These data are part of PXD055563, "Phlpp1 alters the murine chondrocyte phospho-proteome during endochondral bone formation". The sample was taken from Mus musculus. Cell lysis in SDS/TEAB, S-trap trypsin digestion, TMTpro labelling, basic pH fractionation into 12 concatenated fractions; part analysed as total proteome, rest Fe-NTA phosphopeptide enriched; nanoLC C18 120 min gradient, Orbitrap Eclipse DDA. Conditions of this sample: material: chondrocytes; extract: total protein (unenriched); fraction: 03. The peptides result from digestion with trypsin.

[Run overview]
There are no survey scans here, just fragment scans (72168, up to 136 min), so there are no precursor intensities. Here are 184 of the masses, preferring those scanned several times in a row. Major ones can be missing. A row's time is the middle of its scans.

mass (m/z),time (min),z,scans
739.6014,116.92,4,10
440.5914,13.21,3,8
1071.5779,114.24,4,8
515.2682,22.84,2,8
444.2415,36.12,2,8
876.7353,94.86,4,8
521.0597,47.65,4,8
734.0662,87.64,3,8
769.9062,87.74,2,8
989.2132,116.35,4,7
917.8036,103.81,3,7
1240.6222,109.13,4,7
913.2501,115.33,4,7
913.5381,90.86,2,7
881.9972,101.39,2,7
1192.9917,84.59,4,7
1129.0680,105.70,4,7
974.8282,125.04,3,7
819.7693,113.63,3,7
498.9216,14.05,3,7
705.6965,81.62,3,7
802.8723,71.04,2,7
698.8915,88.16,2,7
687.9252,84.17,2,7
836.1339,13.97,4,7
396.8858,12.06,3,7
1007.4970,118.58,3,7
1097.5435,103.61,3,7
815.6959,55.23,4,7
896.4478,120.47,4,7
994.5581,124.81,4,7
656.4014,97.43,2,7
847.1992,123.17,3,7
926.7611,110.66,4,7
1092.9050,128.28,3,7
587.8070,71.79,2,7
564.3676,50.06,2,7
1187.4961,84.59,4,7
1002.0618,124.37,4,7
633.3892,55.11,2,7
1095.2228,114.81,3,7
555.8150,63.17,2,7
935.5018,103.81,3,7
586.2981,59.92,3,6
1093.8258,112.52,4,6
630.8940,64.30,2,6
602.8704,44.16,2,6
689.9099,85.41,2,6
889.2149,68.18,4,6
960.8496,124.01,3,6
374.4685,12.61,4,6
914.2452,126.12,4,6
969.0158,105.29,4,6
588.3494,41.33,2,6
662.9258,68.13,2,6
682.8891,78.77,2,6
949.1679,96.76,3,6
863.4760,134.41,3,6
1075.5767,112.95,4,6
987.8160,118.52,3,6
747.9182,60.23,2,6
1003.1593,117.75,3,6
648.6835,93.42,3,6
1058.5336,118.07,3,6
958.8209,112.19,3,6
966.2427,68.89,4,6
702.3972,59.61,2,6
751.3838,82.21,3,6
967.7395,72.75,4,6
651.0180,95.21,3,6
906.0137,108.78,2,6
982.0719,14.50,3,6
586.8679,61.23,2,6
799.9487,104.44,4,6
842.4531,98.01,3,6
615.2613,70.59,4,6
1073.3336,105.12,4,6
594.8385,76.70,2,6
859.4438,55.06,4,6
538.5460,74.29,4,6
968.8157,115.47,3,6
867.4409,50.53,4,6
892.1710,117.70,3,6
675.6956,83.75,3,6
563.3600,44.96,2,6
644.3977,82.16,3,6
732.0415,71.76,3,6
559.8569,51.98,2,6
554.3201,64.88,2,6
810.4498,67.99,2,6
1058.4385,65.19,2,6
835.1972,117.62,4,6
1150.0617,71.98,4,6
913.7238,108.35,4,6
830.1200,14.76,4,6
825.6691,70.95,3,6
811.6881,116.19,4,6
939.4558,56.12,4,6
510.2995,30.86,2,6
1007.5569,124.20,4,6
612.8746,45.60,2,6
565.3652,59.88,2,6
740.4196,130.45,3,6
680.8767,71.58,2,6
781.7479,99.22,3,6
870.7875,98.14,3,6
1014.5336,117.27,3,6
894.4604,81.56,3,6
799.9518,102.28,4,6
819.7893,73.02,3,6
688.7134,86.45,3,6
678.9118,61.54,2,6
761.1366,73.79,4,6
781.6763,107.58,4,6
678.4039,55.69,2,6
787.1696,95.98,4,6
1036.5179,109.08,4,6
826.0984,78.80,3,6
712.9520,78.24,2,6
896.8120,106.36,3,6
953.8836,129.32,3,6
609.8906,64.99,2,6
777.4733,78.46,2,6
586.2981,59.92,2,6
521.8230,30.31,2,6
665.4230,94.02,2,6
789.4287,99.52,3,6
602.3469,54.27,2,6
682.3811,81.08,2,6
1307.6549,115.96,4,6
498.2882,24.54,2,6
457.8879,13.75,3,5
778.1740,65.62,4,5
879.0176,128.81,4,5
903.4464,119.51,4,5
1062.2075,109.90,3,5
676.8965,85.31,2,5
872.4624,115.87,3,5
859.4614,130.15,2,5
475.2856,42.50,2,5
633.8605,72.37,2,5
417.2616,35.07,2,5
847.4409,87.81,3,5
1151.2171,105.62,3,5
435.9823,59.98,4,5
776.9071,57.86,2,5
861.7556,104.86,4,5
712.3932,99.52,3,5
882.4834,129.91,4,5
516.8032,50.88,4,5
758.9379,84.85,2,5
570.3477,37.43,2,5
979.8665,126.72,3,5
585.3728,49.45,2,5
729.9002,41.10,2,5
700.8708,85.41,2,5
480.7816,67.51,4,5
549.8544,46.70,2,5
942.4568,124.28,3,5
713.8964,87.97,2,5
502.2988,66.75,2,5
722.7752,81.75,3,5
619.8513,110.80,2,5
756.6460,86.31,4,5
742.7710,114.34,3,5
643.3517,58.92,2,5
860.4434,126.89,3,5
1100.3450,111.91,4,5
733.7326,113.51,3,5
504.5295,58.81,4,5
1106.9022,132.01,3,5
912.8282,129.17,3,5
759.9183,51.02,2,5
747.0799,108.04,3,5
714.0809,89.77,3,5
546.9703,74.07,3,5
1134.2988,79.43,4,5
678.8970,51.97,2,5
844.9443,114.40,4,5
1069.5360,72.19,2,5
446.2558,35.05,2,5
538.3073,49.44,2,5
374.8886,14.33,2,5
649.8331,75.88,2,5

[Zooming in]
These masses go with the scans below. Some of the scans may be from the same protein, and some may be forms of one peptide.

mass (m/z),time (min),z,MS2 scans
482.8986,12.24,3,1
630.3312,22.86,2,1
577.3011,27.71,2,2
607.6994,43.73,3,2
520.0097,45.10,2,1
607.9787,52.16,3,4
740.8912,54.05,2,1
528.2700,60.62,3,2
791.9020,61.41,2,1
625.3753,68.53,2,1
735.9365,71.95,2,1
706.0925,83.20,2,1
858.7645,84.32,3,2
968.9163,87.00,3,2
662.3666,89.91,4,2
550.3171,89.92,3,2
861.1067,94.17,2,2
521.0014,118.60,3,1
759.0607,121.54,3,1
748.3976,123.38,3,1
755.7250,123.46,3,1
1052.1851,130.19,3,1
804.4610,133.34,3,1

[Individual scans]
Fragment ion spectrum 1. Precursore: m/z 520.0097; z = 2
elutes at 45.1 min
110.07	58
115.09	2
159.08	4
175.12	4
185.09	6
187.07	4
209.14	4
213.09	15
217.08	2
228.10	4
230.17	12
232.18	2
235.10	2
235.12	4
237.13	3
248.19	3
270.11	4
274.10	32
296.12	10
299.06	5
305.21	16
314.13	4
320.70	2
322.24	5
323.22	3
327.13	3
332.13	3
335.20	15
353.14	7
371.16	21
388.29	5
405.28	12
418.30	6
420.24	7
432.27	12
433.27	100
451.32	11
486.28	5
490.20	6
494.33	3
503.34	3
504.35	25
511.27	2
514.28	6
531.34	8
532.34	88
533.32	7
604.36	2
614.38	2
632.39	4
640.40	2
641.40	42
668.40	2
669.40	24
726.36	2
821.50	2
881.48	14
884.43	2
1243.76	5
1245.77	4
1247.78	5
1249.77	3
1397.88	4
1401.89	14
Ions assigned: nothing assigned
Matches: unknown

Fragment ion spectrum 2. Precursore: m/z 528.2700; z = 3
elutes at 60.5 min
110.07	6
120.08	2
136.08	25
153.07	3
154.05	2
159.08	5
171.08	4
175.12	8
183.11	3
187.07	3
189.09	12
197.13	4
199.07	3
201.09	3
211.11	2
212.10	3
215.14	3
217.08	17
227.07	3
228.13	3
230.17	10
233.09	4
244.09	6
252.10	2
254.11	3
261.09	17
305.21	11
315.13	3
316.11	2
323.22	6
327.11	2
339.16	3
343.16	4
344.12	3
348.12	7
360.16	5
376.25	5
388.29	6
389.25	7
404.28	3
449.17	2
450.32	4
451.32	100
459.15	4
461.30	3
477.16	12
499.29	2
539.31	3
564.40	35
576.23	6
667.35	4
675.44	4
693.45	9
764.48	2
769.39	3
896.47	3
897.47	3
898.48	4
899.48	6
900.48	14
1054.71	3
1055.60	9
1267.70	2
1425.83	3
Ions assigned:
451.32,y1 +K[TMTpro]
564.40,y2 +L
693.45,y3 +E
764.48,y4 +A
217.08,b2 +SE
348.12,b3 +M
477.16,b4 +E
576.23,b5 +V
675.44,y3-H2O
199.07,b2-H2O
459.15,b4-H2O
189.09,a2
449.17,a4
159.08,internal-DA-CO
187.07,internal-DA
201.09,internal-AE
228.13,internal-VQ
233.09,internal-EM-CO
244.09,internal-QD
261.09,internal-EM
315.13,internal-QDA
316.11,internal-DAE
343.16,internal-VQD
360.16,internal-MEV
305.21,tag ion
Matches:
1) SEMEVQDAELK[TMTpro] (0.99)

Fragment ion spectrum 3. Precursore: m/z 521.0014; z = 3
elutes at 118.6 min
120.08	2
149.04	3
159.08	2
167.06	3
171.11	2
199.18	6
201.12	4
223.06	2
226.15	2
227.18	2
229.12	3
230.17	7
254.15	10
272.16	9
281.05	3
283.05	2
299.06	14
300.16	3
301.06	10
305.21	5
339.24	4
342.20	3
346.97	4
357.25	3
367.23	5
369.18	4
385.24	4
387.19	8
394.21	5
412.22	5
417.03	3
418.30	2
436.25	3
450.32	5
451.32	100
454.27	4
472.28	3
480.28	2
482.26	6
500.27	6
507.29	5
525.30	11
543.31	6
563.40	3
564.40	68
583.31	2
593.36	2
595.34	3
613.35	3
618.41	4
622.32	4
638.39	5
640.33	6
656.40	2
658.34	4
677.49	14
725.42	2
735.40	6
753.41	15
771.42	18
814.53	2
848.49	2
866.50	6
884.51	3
Ions assigned:
451.32,y1 +K[TMTpro]
564.40,y2 +I
677.49,y3 +L
171.11,b2 +LG
272.16,b3 +T
385.24,b4 +L
472.28,b5 +S
543.31,b6 +A
656.40,b7 +L
771.42,b8 +D
884.51,b9 +I
254.15,b3-H2O
367.23,b4-H2O
454.27,b5-H2O
525.30,b6-H2O
638.39,b7-H2O
753.41,b8-H2O
866.50,b9-H2O
357.25,a4
159.08,internal-GT
199.18,internal-IL-CO
201.12,internal-LS
227.18,internal-IL
229.12,internal-LD
300.16,internal-ALD
342.20,internal-LDI
387.19,internal-SALD
305.21,tag ion
Matches:
1) LGTLSALDILIK[TMTpro] (0.99)

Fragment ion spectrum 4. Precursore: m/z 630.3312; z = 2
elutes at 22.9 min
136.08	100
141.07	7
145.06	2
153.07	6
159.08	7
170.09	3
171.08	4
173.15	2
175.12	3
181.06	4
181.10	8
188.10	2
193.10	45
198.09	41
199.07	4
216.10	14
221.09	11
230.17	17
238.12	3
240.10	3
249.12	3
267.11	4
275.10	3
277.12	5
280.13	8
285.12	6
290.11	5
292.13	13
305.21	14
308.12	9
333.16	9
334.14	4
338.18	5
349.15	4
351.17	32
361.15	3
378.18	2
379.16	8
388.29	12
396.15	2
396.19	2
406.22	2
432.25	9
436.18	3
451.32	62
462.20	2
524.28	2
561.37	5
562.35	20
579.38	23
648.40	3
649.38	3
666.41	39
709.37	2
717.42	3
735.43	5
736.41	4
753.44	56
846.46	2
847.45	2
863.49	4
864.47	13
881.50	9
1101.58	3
Ions assigned:
451.32,y1 +K[TMTpro]
579.38,y2 +Q
666.41,y3 +S
753.44,y4 +S
881.50,y5 +Q
1101.58,y7 +GY
159.08,b2 +AS
216.10,b3 +G
379.16,b4 +Y
561.37,y2-H2O
562.35,y2-NH3
648.40,y3-H2O
649.38,y3-NH3
735.43,y4-H2O
736.41,y4-NH3
863.49,y5-H2O
864.47,y5-NH3
432.25,y5-H2O(2+)
141.07,b2-H2O
198.09,b3-H2O
361.15,b4-H2O
188.10,a3
351.17,a4
145.06,internal-SG
193.10,internal-GY-CO
221.09,internal-GY
290.11,internal-SGY-H2O
292.13,internal-YQ
308.12,internal-SGY
349.15,internal-GYQ
436.18,internal-SGYQ
136.08,immonium Y
305.21,tag ion
Matches:
1) ASGYQSSQK[TMTpro] (0.99)

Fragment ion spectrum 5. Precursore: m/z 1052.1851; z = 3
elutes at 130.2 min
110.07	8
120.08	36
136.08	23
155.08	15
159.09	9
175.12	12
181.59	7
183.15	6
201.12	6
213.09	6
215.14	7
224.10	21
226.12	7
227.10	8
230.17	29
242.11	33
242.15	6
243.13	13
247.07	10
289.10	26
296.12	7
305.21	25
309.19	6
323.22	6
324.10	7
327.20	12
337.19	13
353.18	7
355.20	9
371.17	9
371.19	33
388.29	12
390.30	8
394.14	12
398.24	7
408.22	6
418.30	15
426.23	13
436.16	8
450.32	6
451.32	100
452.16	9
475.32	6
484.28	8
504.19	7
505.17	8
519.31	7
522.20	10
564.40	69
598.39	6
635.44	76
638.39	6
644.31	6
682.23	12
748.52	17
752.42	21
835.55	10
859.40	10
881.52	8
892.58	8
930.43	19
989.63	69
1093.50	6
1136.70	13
Ions assigned:
451.32,y1 +K[TMTpro]
564.40,y2 +L
635.44,y3 +A
748.52,y4 +I
835.55,y5 +S
892.58,y6 +G
989.63,y7 +P
1136.70,y8 +F
243.13,b2 +IE
371.19,b3 +Q
484.28,b4 +L
644.31,b5 +C[Carbamidomethyl]
859.40,b8 +SGA
930.43,b9 +A
1093.50,b10 +Y
353.18,b3-H2O
215.14,a2
155.08,internal-PG
201.12,internal-SI
224.10,internal-PGS-H2O
242.11,internal-PGS
242.15,internal-QL
247.07,internal-MD
289.10,internal-C[Carbamidomethyl]Q
324.10,internal-YC[Carbamidomethyl]
355.20,internal-PGSI
394.14,internal-FMD
426.23,internal-PGSIA
436.16,internal-C[Carbamidomethyl]QF
452.16,internal-YC[Carbamidomethyl]Q
522.20,internal-QFMD
120.08,immonium F
136.08,immonium Y
305.21,tag ion
Matches:
1) IEQLC[Carbamidomethyl]SGAAYC[Carbamidomethyl]QFMDMLFPGSIALK[TMTpro] (0.99)

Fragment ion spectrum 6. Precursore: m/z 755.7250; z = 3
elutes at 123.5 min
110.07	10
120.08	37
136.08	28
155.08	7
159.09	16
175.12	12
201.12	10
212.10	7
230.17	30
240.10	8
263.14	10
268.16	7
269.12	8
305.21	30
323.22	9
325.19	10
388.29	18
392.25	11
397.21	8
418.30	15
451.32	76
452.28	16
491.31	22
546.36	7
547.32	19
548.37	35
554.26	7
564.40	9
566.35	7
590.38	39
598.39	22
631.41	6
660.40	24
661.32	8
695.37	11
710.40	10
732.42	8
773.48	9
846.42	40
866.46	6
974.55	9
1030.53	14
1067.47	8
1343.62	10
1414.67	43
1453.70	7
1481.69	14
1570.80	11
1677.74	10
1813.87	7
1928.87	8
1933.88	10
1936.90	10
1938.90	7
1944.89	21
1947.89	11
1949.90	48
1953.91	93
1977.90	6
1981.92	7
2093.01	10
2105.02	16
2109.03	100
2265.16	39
Ions assigned:
451.32,y1 +K[TMTpro]
598.39,y2 +F
1570.80,y9
1813.87,y11 +QD
452.28,b1 +[TMTpro]-F
695.37,b3 +QD
1481.69,b9
1453.70,a9
2265.16,precursor
120.08,immonium F
159.09,immonium W
305.21,tag ion
Matches:
1) [TMTpro]-FQDNFEFVQWFK[TMTpro] plus a sodium ion in place of a proton (+21.982 Da), site not determined (0.35)
2) another sequence or form (0.65)

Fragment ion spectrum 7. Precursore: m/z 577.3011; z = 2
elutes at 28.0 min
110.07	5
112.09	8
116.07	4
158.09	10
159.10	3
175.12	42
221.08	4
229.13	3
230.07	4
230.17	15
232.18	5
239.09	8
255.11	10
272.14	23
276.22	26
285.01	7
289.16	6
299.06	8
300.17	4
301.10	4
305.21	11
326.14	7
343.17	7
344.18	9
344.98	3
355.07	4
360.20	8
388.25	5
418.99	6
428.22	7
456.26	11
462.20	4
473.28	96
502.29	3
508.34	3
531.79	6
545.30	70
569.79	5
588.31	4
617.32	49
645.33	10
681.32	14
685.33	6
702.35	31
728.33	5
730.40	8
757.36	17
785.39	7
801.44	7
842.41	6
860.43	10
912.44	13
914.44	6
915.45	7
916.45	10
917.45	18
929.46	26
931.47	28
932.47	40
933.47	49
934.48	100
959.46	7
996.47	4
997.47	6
Ions assigned:
175.12,y1 +R
289.16,y2 +N
360.20,y3 +A
473.28,y4 +I
588.31,y5 +D
645.33,y6 +G
702.35,y7 +G
681.32,b4
158.09,y1-NH3
272.14,y2-NH3
343.17,y3-NH3
456.26,y4-NH3
685.33,y7-NH3
502.29,b3-CH4SO
617.32,b4-CH4SO
730.40,b5-CH4SO
801.44,b6-CH4SO
545.30,precursor-CH4SO(2+)
112.09,immonium R-NH3
305.21,tag ion
Matches:
1) [TMTpro]-M[Oxidation]GGDIANR (0.99)

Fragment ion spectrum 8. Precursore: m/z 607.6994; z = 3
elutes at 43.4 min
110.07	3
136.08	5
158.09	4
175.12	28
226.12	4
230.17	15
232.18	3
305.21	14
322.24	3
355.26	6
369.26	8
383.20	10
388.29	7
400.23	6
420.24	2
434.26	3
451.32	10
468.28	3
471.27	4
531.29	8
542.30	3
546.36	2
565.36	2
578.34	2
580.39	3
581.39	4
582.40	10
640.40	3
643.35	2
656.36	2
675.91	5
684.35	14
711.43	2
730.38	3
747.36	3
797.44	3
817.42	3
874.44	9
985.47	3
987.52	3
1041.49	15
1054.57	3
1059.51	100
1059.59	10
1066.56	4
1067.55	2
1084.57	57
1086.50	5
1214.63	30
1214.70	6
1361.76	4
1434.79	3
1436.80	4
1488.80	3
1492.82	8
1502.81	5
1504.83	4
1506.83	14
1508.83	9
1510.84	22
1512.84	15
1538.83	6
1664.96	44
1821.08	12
Ions assigned:
175.12,y1 +R
400.23,y3 +PQ
471.27,y4 +A
542.30,y5 +A
643.35,y6 +T
730.38,y7 +S
817.42,y8 +S
874.44,y9 +G
987.52,y10 +L
1084.57,y11 +P
369.26,b1(2+) +[TMTpro]-K[TMTpro]
546.36,b5(2+)
640.40,b7(2+) +ST
675.91,b8(2+) +A
711.43,b9(2+) +A
158.09,y1-NH3
383.20,y3-NH3
1066.56,y11-H2O
1067.55,y11-NH3
1821.08,precursor
305.21,tag ion
Matches:
1) [TMTpro]-K[TMTpro]PLGSSTAAPQR (0.99)

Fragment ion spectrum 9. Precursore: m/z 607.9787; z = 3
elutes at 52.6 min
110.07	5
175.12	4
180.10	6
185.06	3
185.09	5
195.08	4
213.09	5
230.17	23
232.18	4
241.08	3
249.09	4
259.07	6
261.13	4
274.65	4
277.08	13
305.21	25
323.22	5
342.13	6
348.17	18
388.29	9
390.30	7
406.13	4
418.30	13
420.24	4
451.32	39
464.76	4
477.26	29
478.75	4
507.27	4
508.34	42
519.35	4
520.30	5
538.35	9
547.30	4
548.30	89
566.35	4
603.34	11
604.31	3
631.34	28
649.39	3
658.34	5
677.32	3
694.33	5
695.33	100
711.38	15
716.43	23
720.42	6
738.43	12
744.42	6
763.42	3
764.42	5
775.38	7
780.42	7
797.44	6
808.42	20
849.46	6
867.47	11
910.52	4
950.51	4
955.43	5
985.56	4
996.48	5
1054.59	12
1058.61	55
Ions assigned:
451.32,y1 +K[TMTpro]
508.34,y2 +G
738.43,y4 +ET
867.47,y5 +E
477.26,b2 +[TMTpro]-GD
548.30,b3 +A
695.33,b4 +M[Oxidation]
808.42,b5 +I
720.42,y4-H2O
849.46,y5-H2O
950.51,y6-CH4SO
631.34,b4-CH4SO
677.32,b4-H2O
744.42,b5-CH4SO
520.30,a3
780.42,a5
249.09,internal-M[Oxidation]E-CO
259.07,internal-M[Oxidation]E-H2O
261.13,internal-M[Oxidation]I
277.08,internal-M[Oxidation]E
406.13,internal-M[Oxidation]EE
305.21,tag ion
Matches:
1) [TMTpro]-GDAM[Oxidation]IM[Oxidation]EETGK[TMTpro] (0.99)

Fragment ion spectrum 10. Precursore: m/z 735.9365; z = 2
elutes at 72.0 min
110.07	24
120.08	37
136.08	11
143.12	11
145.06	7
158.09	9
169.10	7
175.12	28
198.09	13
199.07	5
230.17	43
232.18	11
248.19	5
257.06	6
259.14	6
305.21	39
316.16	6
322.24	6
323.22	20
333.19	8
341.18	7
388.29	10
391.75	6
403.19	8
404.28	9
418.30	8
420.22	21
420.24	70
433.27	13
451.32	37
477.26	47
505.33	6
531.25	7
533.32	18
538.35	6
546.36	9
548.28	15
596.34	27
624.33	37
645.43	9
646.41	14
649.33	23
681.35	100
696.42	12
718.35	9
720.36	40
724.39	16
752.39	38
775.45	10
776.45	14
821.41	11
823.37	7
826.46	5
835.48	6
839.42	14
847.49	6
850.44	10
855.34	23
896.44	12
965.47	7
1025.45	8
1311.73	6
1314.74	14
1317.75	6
Ions assigned:
451.32,y1 +K[TMTpro]
538.35,y2 +S
696.42,y4 +AS
420.24,b1 +[TMTpro]-D
533.32,b2 +L
646.41,b3 +L
775.45,b4 +E
505.33,a2
305.21,tag ion
Matches:
1) [TMTpro]-DLLEASSK[TMTpro] (0.98)

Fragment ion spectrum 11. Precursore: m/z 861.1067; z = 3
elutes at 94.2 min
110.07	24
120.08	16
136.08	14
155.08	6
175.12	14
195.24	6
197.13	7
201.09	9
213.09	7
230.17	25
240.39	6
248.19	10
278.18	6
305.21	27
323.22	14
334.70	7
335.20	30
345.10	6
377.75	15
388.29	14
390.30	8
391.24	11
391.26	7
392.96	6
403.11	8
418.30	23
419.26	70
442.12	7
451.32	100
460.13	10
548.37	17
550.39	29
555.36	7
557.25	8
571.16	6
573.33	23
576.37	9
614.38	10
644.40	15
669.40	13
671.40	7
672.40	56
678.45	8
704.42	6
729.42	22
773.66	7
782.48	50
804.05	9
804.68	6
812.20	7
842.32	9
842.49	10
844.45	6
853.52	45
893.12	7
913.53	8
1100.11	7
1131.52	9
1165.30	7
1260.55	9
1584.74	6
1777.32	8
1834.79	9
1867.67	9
Ions assigned:
451.32,y1 +K[TMTpro]
550.39,y2 +V
678.45,y3 +Q
419.26,b1 +[TMTpro]-N
573.33,b3 +PG
672.40,b4 +V
729.42,b5 +G
844.45,b6 +N[Deamidated]
1131.52,b9 +GDD
1260.55,b10 +E
391.26,a1
644.40,a4
345.10,internal-GN[Deamidated]GD
403.11,internal-N[Deamidated]GDD
305.21,tag ion
Matches:
1) [TMTpro]-NPGVGN[Deamidated]GDDEAAELMQQVK[TMTpro] (0.99)

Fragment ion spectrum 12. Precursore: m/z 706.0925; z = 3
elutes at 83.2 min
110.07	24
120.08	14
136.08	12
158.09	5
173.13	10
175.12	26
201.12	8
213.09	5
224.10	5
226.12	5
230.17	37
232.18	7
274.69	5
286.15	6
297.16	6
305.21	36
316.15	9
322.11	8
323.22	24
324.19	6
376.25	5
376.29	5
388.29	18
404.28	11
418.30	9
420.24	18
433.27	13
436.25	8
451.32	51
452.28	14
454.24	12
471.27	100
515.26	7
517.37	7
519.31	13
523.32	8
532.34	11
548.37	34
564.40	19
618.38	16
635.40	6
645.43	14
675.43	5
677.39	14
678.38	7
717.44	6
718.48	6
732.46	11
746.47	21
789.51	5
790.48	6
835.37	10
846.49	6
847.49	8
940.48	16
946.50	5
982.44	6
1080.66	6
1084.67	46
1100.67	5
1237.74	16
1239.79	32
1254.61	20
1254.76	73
Ions assigned:
451.32,y1 +K[TMTpro]
548.37,y2 +P
274.69,y2(2+)
635.40,y3 +S
732.46,y4 +P
433.27,b1 +[TMTpro]-Q
532.34,b2 +V
645.43,b3 +L
746.47,b4 +T
1100.67,b8
618.38,y3-NH3
677.39,y11-NH3(2+)
718.48,a4
305.21,tag ion
Matches:
1) [TMTpro]-QVLTPSGLGVQPSPK[TMTpro] (0.99)

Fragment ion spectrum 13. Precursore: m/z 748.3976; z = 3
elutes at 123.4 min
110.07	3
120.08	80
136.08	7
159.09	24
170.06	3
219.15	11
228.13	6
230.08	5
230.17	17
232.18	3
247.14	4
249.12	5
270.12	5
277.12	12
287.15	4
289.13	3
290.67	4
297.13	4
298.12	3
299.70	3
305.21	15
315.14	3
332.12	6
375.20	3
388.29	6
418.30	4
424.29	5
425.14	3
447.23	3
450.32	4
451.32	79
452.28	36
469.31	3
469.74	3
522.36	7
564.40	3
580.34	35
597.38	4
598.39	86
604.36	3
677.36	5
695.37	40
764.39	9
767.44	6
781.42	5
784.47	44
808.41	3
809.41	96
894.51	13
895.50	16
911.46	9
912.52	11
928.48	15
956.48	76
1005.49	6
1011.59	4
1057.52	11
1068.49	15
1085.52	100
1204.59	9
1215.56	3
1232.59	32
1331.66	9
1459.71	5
Ions assigned:
451.32,y1 +K[TMTpro]
598.39,y2 +F
299.70,y2(2+)
784.47,y3 +W
912.52,y4 +Q
1011.59,y5 +V
452.28,b1 +[TMTpro]-F
580.34,b2 +Q
695.37,b3 +D
809.41,b4 +N
956.48,b5 +F
1085.52,b6 +E
1232.59,b7 +F
1331.66,b8 +V
1459.71,b9 +Q
767.44,y3-NH3
894.51,y4-H2O
895.50,y4-NH3
677.36,b3-H2O
1068.49,b6-NH3
1215.56,b7-NH3
424.29,a1
781.42,a4
928.48,a5
1057.52,a6
1204.59,a7
219.15,internal-FV-CO
228.13,internal-VQ
230.08,internal-DN
247.14,internal-FV
249.12,internal-FE-CO
277.12,internal-FE
287.15,internal-QW-CO
315.14,internal-QW
375.20,internal-FVQ
120.08,immonium F
159.09,immonium W
305.21,tag ion
Matches:
1) [TMTpro]-FQDNFEFVQWFK[TMTpro] (0.99)

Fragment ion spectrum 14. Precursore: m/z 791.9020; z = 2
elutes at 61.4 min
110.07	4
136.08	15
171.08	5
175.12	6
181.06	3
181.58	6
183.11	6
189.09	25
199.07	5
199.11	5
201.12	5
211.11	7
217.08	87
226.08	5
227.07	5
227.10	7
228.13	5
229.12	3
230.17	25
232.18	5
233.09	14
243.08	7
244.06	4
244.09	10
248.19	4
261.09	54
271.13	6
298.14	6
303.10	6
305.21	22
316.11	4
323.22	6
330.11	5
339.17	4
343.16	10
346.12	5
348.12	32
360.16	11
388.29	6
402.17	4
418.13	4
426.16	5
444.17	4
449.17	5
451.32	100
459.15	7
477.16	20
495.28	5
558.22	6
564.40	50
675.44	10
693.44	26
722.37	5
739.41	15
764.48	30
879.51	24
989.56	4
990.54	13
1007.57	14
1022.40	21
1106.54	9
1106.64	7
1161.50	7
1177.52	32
The same neutral mass as scan 2, at another charge. The peaks in common include that scan's b2, b3, b4, y1, y2, y3 and y4.
Ions assigned:
451.32,y1 +K[TMTpro]
564.40,y2 +L
693.44,y3 +E
764.48,y4 +A
879.51,y5 +D
1007.57,y6 +Q
1106.64,y7 +V
217.08,b2 +SE
348.12,b3 +M
477.16,b4 +E
675.44,y3-H2O
989.56,y6-H2O
990.54,y6-NH3
495.28,y6-H2O(2+)
199.07,b2-H2O
330.11,b3-H2O
459.15,b4-H2O
558.22,b5-H2O
189.09,a2
449.17,a4
201.12,internal-EV-CO
211.11,internal-EV-H2O
228.13,internal-VQ
229.12,internal-EV
233.09,internal-EM-CO
243.08,internal-EM-H2O
244.09,internal-QD
261.09,internal-EM
316.11,internal-DAE
343.16,internal-VQD
360.16,internal-MEV
444.17,internal-QDAE
305.21,tag ion
Matches:
1) SEMEVQDAELK[TMTpro] (0.99)

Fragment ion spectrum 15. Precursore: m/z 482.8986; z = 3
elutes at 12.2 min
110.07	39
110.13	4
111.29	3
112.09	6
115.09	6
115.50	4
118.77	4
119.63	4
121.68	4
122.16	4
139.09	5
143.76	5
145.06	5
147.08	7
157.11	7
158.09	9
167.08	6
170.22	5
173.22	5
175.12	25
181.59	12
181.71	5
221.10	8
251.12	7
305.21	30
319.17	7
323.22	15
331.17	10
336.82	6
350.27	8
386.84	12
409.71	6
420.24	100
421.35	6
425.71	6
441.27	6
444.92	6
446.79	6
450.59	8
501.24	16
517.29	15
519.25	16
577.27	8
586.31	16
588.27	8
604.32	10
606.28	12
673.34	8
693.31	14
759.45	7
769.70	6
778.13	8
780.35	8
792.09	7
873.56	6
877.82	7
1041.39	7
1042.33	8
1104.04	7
Ions assigned: nothing assigned
Matches: not identified

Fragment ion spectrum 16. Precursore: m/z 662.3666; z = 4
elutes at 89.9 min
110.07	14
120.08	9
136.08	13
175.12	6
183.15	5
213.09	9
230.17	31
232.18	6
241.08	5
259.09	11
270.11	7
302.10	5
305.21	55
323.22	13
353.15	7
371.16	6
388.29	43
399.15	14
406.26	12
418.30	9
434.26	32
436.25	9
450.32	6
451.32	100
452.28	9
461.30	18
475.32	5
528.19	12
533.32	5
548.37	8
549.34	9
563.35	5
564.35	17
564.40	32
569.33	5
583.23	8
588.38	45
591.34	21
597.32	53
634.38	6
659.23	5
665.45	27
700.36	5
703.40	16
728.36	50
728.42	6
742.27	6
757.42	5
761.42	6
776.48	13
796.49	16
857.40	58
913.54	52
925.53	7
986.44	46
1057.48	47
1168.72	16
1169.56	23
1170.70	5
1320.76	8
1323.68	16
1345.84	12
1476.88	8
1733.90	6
Ions assigned:
451.32,y1 +K[TMTpro]
588.38,y2 +H
703.40,y3 +D
913.54,y5 +PL
1345.84,y6 +K[TMTpro]
1476.88,y7 +M
434.26,b1 +[TMTpro]-E
597.32,b2 +Y
728.36,b3 +M
857.40,b4 +E
986.44,b5 +E
1057.48,b6 +A
1733.90,b9 +IMK[TMTpro]
406.26,a1
569.33,a2
700.36,a3
241.08,internal-EE-H2O
259.09,internal-EE
564.35,internal-MK[TMTpro]
110.07,immonium H
136.08,immonium Y
305.21,tag ion
Matches:
1) [TMTpro]-EYMEEAIMK[TMTpro]PLDHK[TMTpro] (0.99)

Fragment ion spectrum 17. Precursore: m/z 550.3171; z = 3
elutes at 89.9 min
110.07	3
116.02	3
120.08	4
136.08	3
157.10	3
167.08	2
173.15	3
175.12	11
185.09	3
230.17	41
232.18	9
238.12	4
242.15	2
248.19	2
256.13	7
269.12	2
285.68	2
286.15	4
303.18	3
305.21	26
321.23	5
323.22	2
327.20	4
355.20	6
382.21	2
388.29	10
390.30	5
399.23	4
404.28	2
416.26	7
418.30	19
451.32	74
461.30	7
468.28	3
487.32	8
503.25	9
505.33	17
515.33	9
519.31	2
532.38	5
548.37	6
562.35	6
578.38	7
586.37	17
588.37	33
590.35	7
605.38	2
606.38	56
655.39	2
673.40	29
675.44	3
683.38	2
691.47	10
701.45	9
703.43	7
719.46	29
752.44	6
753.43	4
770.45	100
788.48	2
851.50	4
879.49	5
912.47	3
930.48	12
Ions assigned:
175.12,y1 +R
303.18,y2 +Q
416.26,y3 +L
515.33,y4 +V
586.37,y5 +A
673.40,y6 +S
770.45,y7 +P
930.48,y8 +C[Carbamidomethyl]
382.21,y10(3+) +TL
418.30,b1 +[TMTpro]-L
505.33,b2 +S
606.38,b3 +T
719.46,b4 +L
879.49,b5 +C[Carbamidomethyl]
286.15,y2-NH3
399.23,y3-NH3
655.39,y6-H2O
752.44,y7-H2O
753.43,y7-NH3
912.47,y8-H2O
487.32,b2-H2O
588.37,b3-H2O
701.45,b4-H2O
390.30,a1
578.38,a3
691.47,a4
851.50,a5
157.10,internal-PS-CO
167.08,internal-PS-H2O
185.09,internal-PS
238.12,internal-PSA-H2O
242.15,internal-LQ
256.13,internal-PSA
355.20,internal-PSAV
468.28,internal-PSAVL
305.21,tag ion
Matches:
1) [TMTpro]-LSTLC[Carbamidomethyl]PSAVLQR (0.99)

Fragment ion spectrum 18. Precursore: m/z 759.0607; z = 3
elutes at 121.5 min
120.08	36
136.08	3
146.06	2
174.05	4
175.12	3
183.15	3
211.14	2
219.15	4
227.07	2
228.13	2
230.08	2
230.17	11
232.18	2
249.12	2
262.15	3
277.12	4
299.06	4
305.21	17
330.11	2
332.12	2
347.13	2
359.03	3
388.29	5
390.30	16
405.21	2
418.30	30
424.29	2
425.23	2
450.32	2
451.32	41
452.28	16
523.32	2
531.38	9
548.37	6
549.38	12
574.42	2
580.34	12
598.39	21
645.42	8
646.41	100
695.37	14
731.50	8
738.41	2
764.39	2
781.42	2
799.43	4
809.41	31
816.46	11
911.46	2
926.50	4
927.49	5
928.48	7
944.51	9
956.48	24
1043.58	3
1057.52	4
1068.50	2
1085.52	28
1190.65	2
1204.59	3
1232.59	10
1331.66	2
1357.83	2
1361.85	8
Compared with scan 13, this peptide measures about 31.99 Da heavier. Recurring here: scan 13's b3, b4, b5, b6, b7, b8, y1 and y2. Shifted by that mass: scan 13's y3 to 816.46, y4 to 944.51, y5 to 1043.58.
Ions assigned:
451.32,y1 +K[TMTpro]
598.39,y2 +F
816.46,y3 +W[Dioxidation]
944.51,y4 +Q
1043.58,y5 +V
1190.65,y6 +F
452.28,b1 +[TMTpro]-F
580.34,b2 +Q
695.37,b3 +D
809.41,b4 +N
956.48,b5 +F
1085.52,b6 +E
1232.59,b7 +F
1331.66,b8 +V
799.43,y3-NH3
926.50,y4-H2O
927.49,y4-NH3
1068.50,b6-NH3
424.29,a1
781.42,a4
928.48,a5
1057.52,a6
1204.59,a7
228.13,internal-VQ
230.08,internal-DN
249.12,internal-FE-CO
277.12,internal-FE
347.13,internal-QW[Dioxidation]
120.08,immonium F
305.21,tag ion
Matches:
1) [TMTpro]-FQDNFEFVQW[Dioxidation]FK[TMTpro] (0.90)

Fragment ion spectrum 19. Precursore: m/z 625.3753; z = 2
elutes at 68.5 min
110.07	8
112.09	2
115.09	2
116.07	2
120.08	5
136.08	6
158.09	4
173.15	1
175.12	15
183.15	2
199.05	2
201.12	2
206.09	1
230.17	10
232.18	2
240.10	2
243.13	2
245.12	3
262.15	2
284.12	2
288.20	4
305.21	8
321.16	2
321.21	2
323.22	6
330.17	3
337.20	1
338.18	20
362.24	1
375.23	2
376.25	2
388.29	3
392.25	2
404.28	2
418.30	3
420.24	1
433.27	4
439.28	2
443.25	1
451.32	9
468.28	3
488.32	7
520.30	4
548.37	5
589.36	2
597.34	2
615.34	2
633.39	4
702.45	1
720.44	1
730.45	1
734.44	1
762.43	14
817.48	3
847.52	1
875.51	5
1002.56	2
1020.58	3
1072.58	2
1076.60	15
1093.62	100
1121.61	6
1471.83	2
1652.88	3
Ions assigned:
175.12,y1 +R
262.15,y2 +S
375.23,y3 +I
488.32,y4 +I
730.45,y6 +LE
817.48,y7 +S
433.27,b1 +[TMTpro]-Q
520.30,b2 +S
633.39,b3 +L
762.43,b4 +E
875.51,b5 +I
158.09,y1-NH3
245.12,y2-NH3
734.44,a4
847.52,a5
330.17,internal-SLE
443.25,internal-SLEI
112.09,immonium R-NH3
305.21,tag ion
Matches:
1) [TMTpro]-QSLEIISR (0.99)

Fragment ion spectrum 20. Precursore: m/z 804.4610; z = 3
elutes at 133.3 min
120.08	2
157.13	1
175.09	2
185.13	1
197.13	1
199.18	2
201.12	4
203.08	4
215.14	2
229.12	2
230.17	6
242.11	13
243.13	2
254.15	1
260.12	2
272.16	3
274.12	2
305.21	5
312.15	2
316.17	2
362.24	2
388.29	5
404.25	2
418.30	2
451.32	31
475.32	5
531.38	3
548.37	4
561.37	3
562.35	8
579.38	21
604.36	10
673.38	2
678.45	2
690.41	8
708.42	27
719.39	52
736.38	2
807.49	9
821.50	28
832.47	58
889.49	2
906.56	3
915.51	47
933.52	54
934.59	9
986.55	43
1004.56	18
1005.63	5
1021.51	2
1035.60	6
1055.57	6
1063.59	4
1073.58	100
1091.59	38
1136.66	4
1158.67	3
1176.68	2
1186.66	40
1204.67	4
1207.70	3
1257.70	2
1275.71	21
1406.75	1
Ions assigned:
451.32,y1 +K[TMTpro]
579.38,y2 +Q
708.42,y3 +E
821.50,y4 +I
934.59,y5 +I
1005.63,y6 +A
1136.66,y7 +M
1207.70,y8 +A
362.24,b1 +[TMTpro]-G
475.32,b2 +L
604.36,b3 +E
719.39,b4 +D
832.47,b5 +I
933.52,b6 +T
1004.56,b7 +A
1091.59,b8 +S
1204.67,b9 +I
1275.71,b10 +A
1406.75,b11 +M
561.37,y2-H2O
562.35,y2-NH3
690.41,y3-H2O
915.51,b6-H2O
986.55,b7-H2O
1073.58,b8-H2O
1186.66,b9-H2O
1257.70,b10-H2O
1063.59,a8
1176.68,a9
157.13,internal-IA-CO
175.09,internal-AM-CO
185.13,internal-IA
197.13,internal-IT-H2O
201.12,internal-SI
203.08,internal-AM
215.14,internal-IT
229.12,internal-DI
242.11,internal-TAS-H2O
243.13,internal-LE
254.15,internal-ASI-H2O
260.12,internal-TAS
272.16,internal-ASI
274.12,internal-AMA
316.17,internal-IAM
305.21,tag ion
Matches:
1) [TMTpro]-GLEDITASIAMAIIEQK[TMTpro] (0.99)

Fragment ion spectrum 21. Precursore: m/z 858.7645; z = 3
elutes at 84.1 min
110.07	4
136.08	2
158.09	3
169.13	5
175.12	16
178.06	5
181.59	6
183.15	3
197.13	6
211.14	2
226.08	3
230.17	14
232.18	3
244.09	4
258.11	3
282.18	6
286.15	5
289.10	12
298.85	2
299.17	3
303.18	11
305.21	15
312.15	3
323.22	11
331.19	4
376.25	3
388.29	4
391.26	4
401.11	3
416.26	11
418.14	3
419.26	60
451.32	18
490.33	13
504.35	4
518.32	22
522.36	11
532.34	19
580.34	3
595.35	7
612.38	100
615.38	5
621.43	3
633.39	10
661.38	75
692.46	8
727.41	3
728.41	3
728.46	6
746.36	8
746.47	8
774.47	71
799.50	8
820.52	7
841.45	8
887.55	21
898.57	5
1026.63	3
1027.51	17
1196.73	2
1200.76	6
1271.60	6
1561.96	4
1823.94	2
Ions assigned:
175.12,y1 +R
303.18,y2 +Q
416.26,y3 +L
612.38,y5 +PV
727.41,y6 +D
841.45,y7 +N
1027.51,y9 +GE
419.26,b1 +[TMTpro]-N
532.34,b2 +I
661.38,b3 +E
774.47,b4 +L
887.55,b5 +I
158.09,y1-NH3
286.15,y2-NH3
595.35,y5-NH3
391.26,a1
504.35,a2
633.39,a3
746.47,a4
169.13,internal-PV-CO
197.13,internal-PV
226.08,internal-EN-H2O
244.09,internal-EN
258.11,internal-QE
289.10,internal-C[Carbamidomethyl]Q
312.15,internal-DPV
418.14,internal-C[Carbamidomethyl]QE
305.21,tag ion
Matches:
1) [TMTpro]-NIELIC[Carbamidomethyl]QENEGENDPVLQR (0.99)

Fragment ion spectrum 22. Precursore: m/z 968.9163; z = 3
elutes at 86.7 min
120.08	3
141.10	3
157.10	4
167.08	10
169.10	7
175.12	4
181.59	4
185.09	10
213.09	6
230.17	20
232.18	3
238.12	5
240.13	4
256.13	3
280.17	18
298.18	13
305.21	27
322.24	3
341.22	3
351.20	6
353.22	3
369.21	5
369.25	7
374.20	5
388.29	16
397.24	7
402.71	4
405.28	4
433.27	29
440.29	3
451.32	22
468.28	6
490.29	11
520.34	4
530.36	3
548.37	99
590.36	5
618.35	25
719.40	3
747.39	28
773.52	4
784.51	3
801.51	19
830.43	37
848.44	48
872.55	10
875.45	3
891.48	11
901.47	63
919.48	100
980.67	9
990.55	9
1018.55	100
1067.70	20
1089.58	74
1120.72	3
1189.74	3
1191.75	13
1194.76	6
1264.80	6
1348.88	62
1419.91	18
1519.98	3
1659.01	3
Ions assigned:
451.32,y1 +K[TMTpro]
548.37,y2 +P
980.67,y3 +K[TMTpro]
1067.70,y4 +S
1348.88,y7 +PAL
1419.91,y8 +A
433.27,b1 +[TMTpro]-Q
490.29,b2 +G
618.35,b3 +Q
747.39,b4 +E
848.44,b5 +T
919.48,b6 +A
1018.55,b7 +V
1089.58,b8 +A
530.36,y2-H2O
830.43,b5-H2O
901.47,b6-H2O
405.28,a1
590.36,a3
719.40,a4
891.48,a6
990.55,a7
141.10,internal-AP-CO
157.10,internal-PS-CO
167.08,internal-PS-H2O
169.10,internal-AP
185.09,internal-PS
238.12,internal-APS-H2O
240.13,internal-APA
256.13,internal-APS
280.17,internal-PSL-H2O
298.18,internal-PSL
353.22,internal-APAL
369.21,internal-APSL
397.24,internal-PSLV
468.28,internal-PSLVA
520.34,internal-SK[TMTpro]
801.51,internal-PALSK[TMTpro]
305.21,tag ion
Matches:
1) [TMTpro]-QGQETAVAPSLVAPALSK[TMTpro]PK[TMTpro] (0.99)

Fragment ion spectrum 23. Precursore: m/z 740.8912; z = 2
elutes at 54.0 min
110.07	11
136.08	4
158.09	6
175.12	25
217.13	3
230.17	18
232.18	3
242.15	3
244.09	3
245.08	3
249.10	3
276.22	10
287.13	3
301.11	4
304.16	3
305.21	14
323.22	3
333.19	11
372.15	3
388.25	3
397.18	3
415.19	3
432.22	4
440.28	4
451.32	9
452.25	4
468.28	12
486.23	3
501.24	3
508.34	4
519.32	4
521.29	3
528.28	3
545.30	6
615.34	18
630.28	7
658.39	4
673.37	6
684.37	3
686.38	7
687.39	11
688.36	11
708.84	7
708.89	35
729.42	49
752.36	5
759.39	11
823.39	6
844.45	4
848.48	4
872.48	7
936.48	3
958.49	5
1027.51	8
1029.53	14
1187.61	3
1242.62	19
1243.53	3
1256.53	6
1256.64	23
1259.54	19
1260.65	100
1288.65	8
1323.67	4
Ions assigned:
175.12,y1 +R
304.16,y2 +E
432.22,y3 +Q
545.30,y4 +L
658.39,y5 +I
729.42,y6 +A
844.45,y7 +D
958.49,y8 +N
1029.53,y9 +A
452.25,b1 +[TMTpro]-M[Oxidation]
752.36,b4 +AND
823.39,b5 +A
936.48,b6 +I
158.09,y1-NH3
287.13,y2-NH3
415.19,y3-NH3
528.28,y4-NH3
688.36,b4-CH4SO
759.39,b5-CH4SO
872.48,b6-CH4SO
1288.65,b9-H2O
708.89,precursor-CH4SO(2+)
301.11,internal-AND
372.15,internal-ANDA
305.21,tag ion
Matches:
1) [TMTpro]-M[Oxidation]ANDAILQER (0.99)

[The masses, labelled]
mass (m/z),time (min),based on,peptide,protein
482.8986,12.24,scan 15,unlabelled,-
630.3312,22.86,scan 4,ASGYQSSQK[TMTpro],Hdgf
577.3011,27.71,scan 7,[TMTpro]-M[Oxidation]GGDIANR,Pa2g4
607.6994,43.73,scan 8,[TMTpro]-K[TMTpro]PLGSSTAAPQR,Mapre1
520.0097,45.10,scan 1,unlabelled,-
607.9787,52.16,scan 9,[TMTpro]-GDAM[Oxidation]IM[Oxidation]EETGK[TMTpro],Pa2g4
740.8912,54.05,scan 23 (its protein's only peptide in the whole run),[TMTpro]-M[Oxidation]ANDAILQER,Ncoa5 (rests on one peptide)
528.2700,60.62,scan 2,SEMEVQDAELK[TMTpro],Pa2g4
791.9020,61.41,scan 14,SEMEVQDAELK[TMTpro],Pa2g4
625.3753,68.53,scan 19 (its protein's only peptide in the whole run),[TMTpro]-QSLEIISR,Mcl1 (or a close relative) (rests on one peptide)
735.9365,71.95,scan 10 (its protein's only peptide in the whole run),[TMTpro]-DLLEASSK[TMTpro],Dnajc15 (rests on one peptide)
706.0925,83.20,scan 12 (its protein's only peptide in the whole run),[TMTpro]-QVLTPSGLGVQPSPK[TMTpro],Klhdc4 (rests on one peptide)
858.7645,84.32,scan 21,[TMTpro]-NIELIC[Carbamidomethyl]QENEGENDPVLQR,Mapre1
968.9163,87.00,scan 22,[TMTpro]-QGQETAVAPSLVAPALSK[TMTpro]PK[TMTpro],Mapre1
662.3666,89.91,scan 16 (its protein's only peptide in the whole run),[TMTpro]-EYMEEAIMK[TMTpro]PLDHK[TMTpro],Pts (rests on one peptide)
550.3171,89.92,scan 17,[TMTpro]-LSTLC[Carbamidomethyl]PSAVLQR,Cand1
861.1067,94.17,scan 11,[TMTpro]-NPGVGN[Deamidated]GDDEAAELMQQVK[TMTpro],Mapre1
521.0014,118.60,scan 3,LGTLSALDILIK[TMTpro],Cand1
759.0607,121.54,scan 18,[TMTpro]-FQDNFEFVQW[Dioxidation]FK[TMTpro],Mapre1
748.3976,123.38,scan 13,[TMTpro]-FQDNFEFVQWFK[TMTpro],Mapre1
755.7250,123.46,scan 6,[TMTpro]-FQDNFEFVQWFK[TMTpro] + a sodium ion in place of a proton (+21.982 Da) (site open) (only a guess),"Mapre1, if the peptide is right"
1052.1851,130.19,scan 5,IEQLC[Carbamidomethyl]SGAAYC[Carbamidomethyl]QFMDMLFPGSIALK[TMTpro],Mapre1
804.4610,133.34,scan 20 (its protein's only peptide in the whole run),[TMTpro]-GLEDITASIAMAIIEQK[TMTpro],Gemin4 (rests on one peptide)

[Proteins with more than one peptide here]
- Scans 2, 7, 9 and 14: 3 peptides of Proliferation-associated protein 2G4 (Pa2g4, P50580). These scans cover residues 23-30, 52-62 and 345-355 of its 394 residues.
- Scans 3 and 17: 2 peptides of Cullin-associated NEDD8-dissociated protein 1 (Cand1, Q6ZQ38). These scans cover residues 668-679 and 1130-1141 of its 1230 residues.
- Scans 5, 8, 11, 13, 18, 21 and 22: 6 peptides of Microtubule-associated protein RP/EB family member 1 (Mapre1, Q61166). These scans cover residues 35-59, 101-112, 131-162, 183-201 and 223-241 of its 268 residues. Scan 6 may belong here too.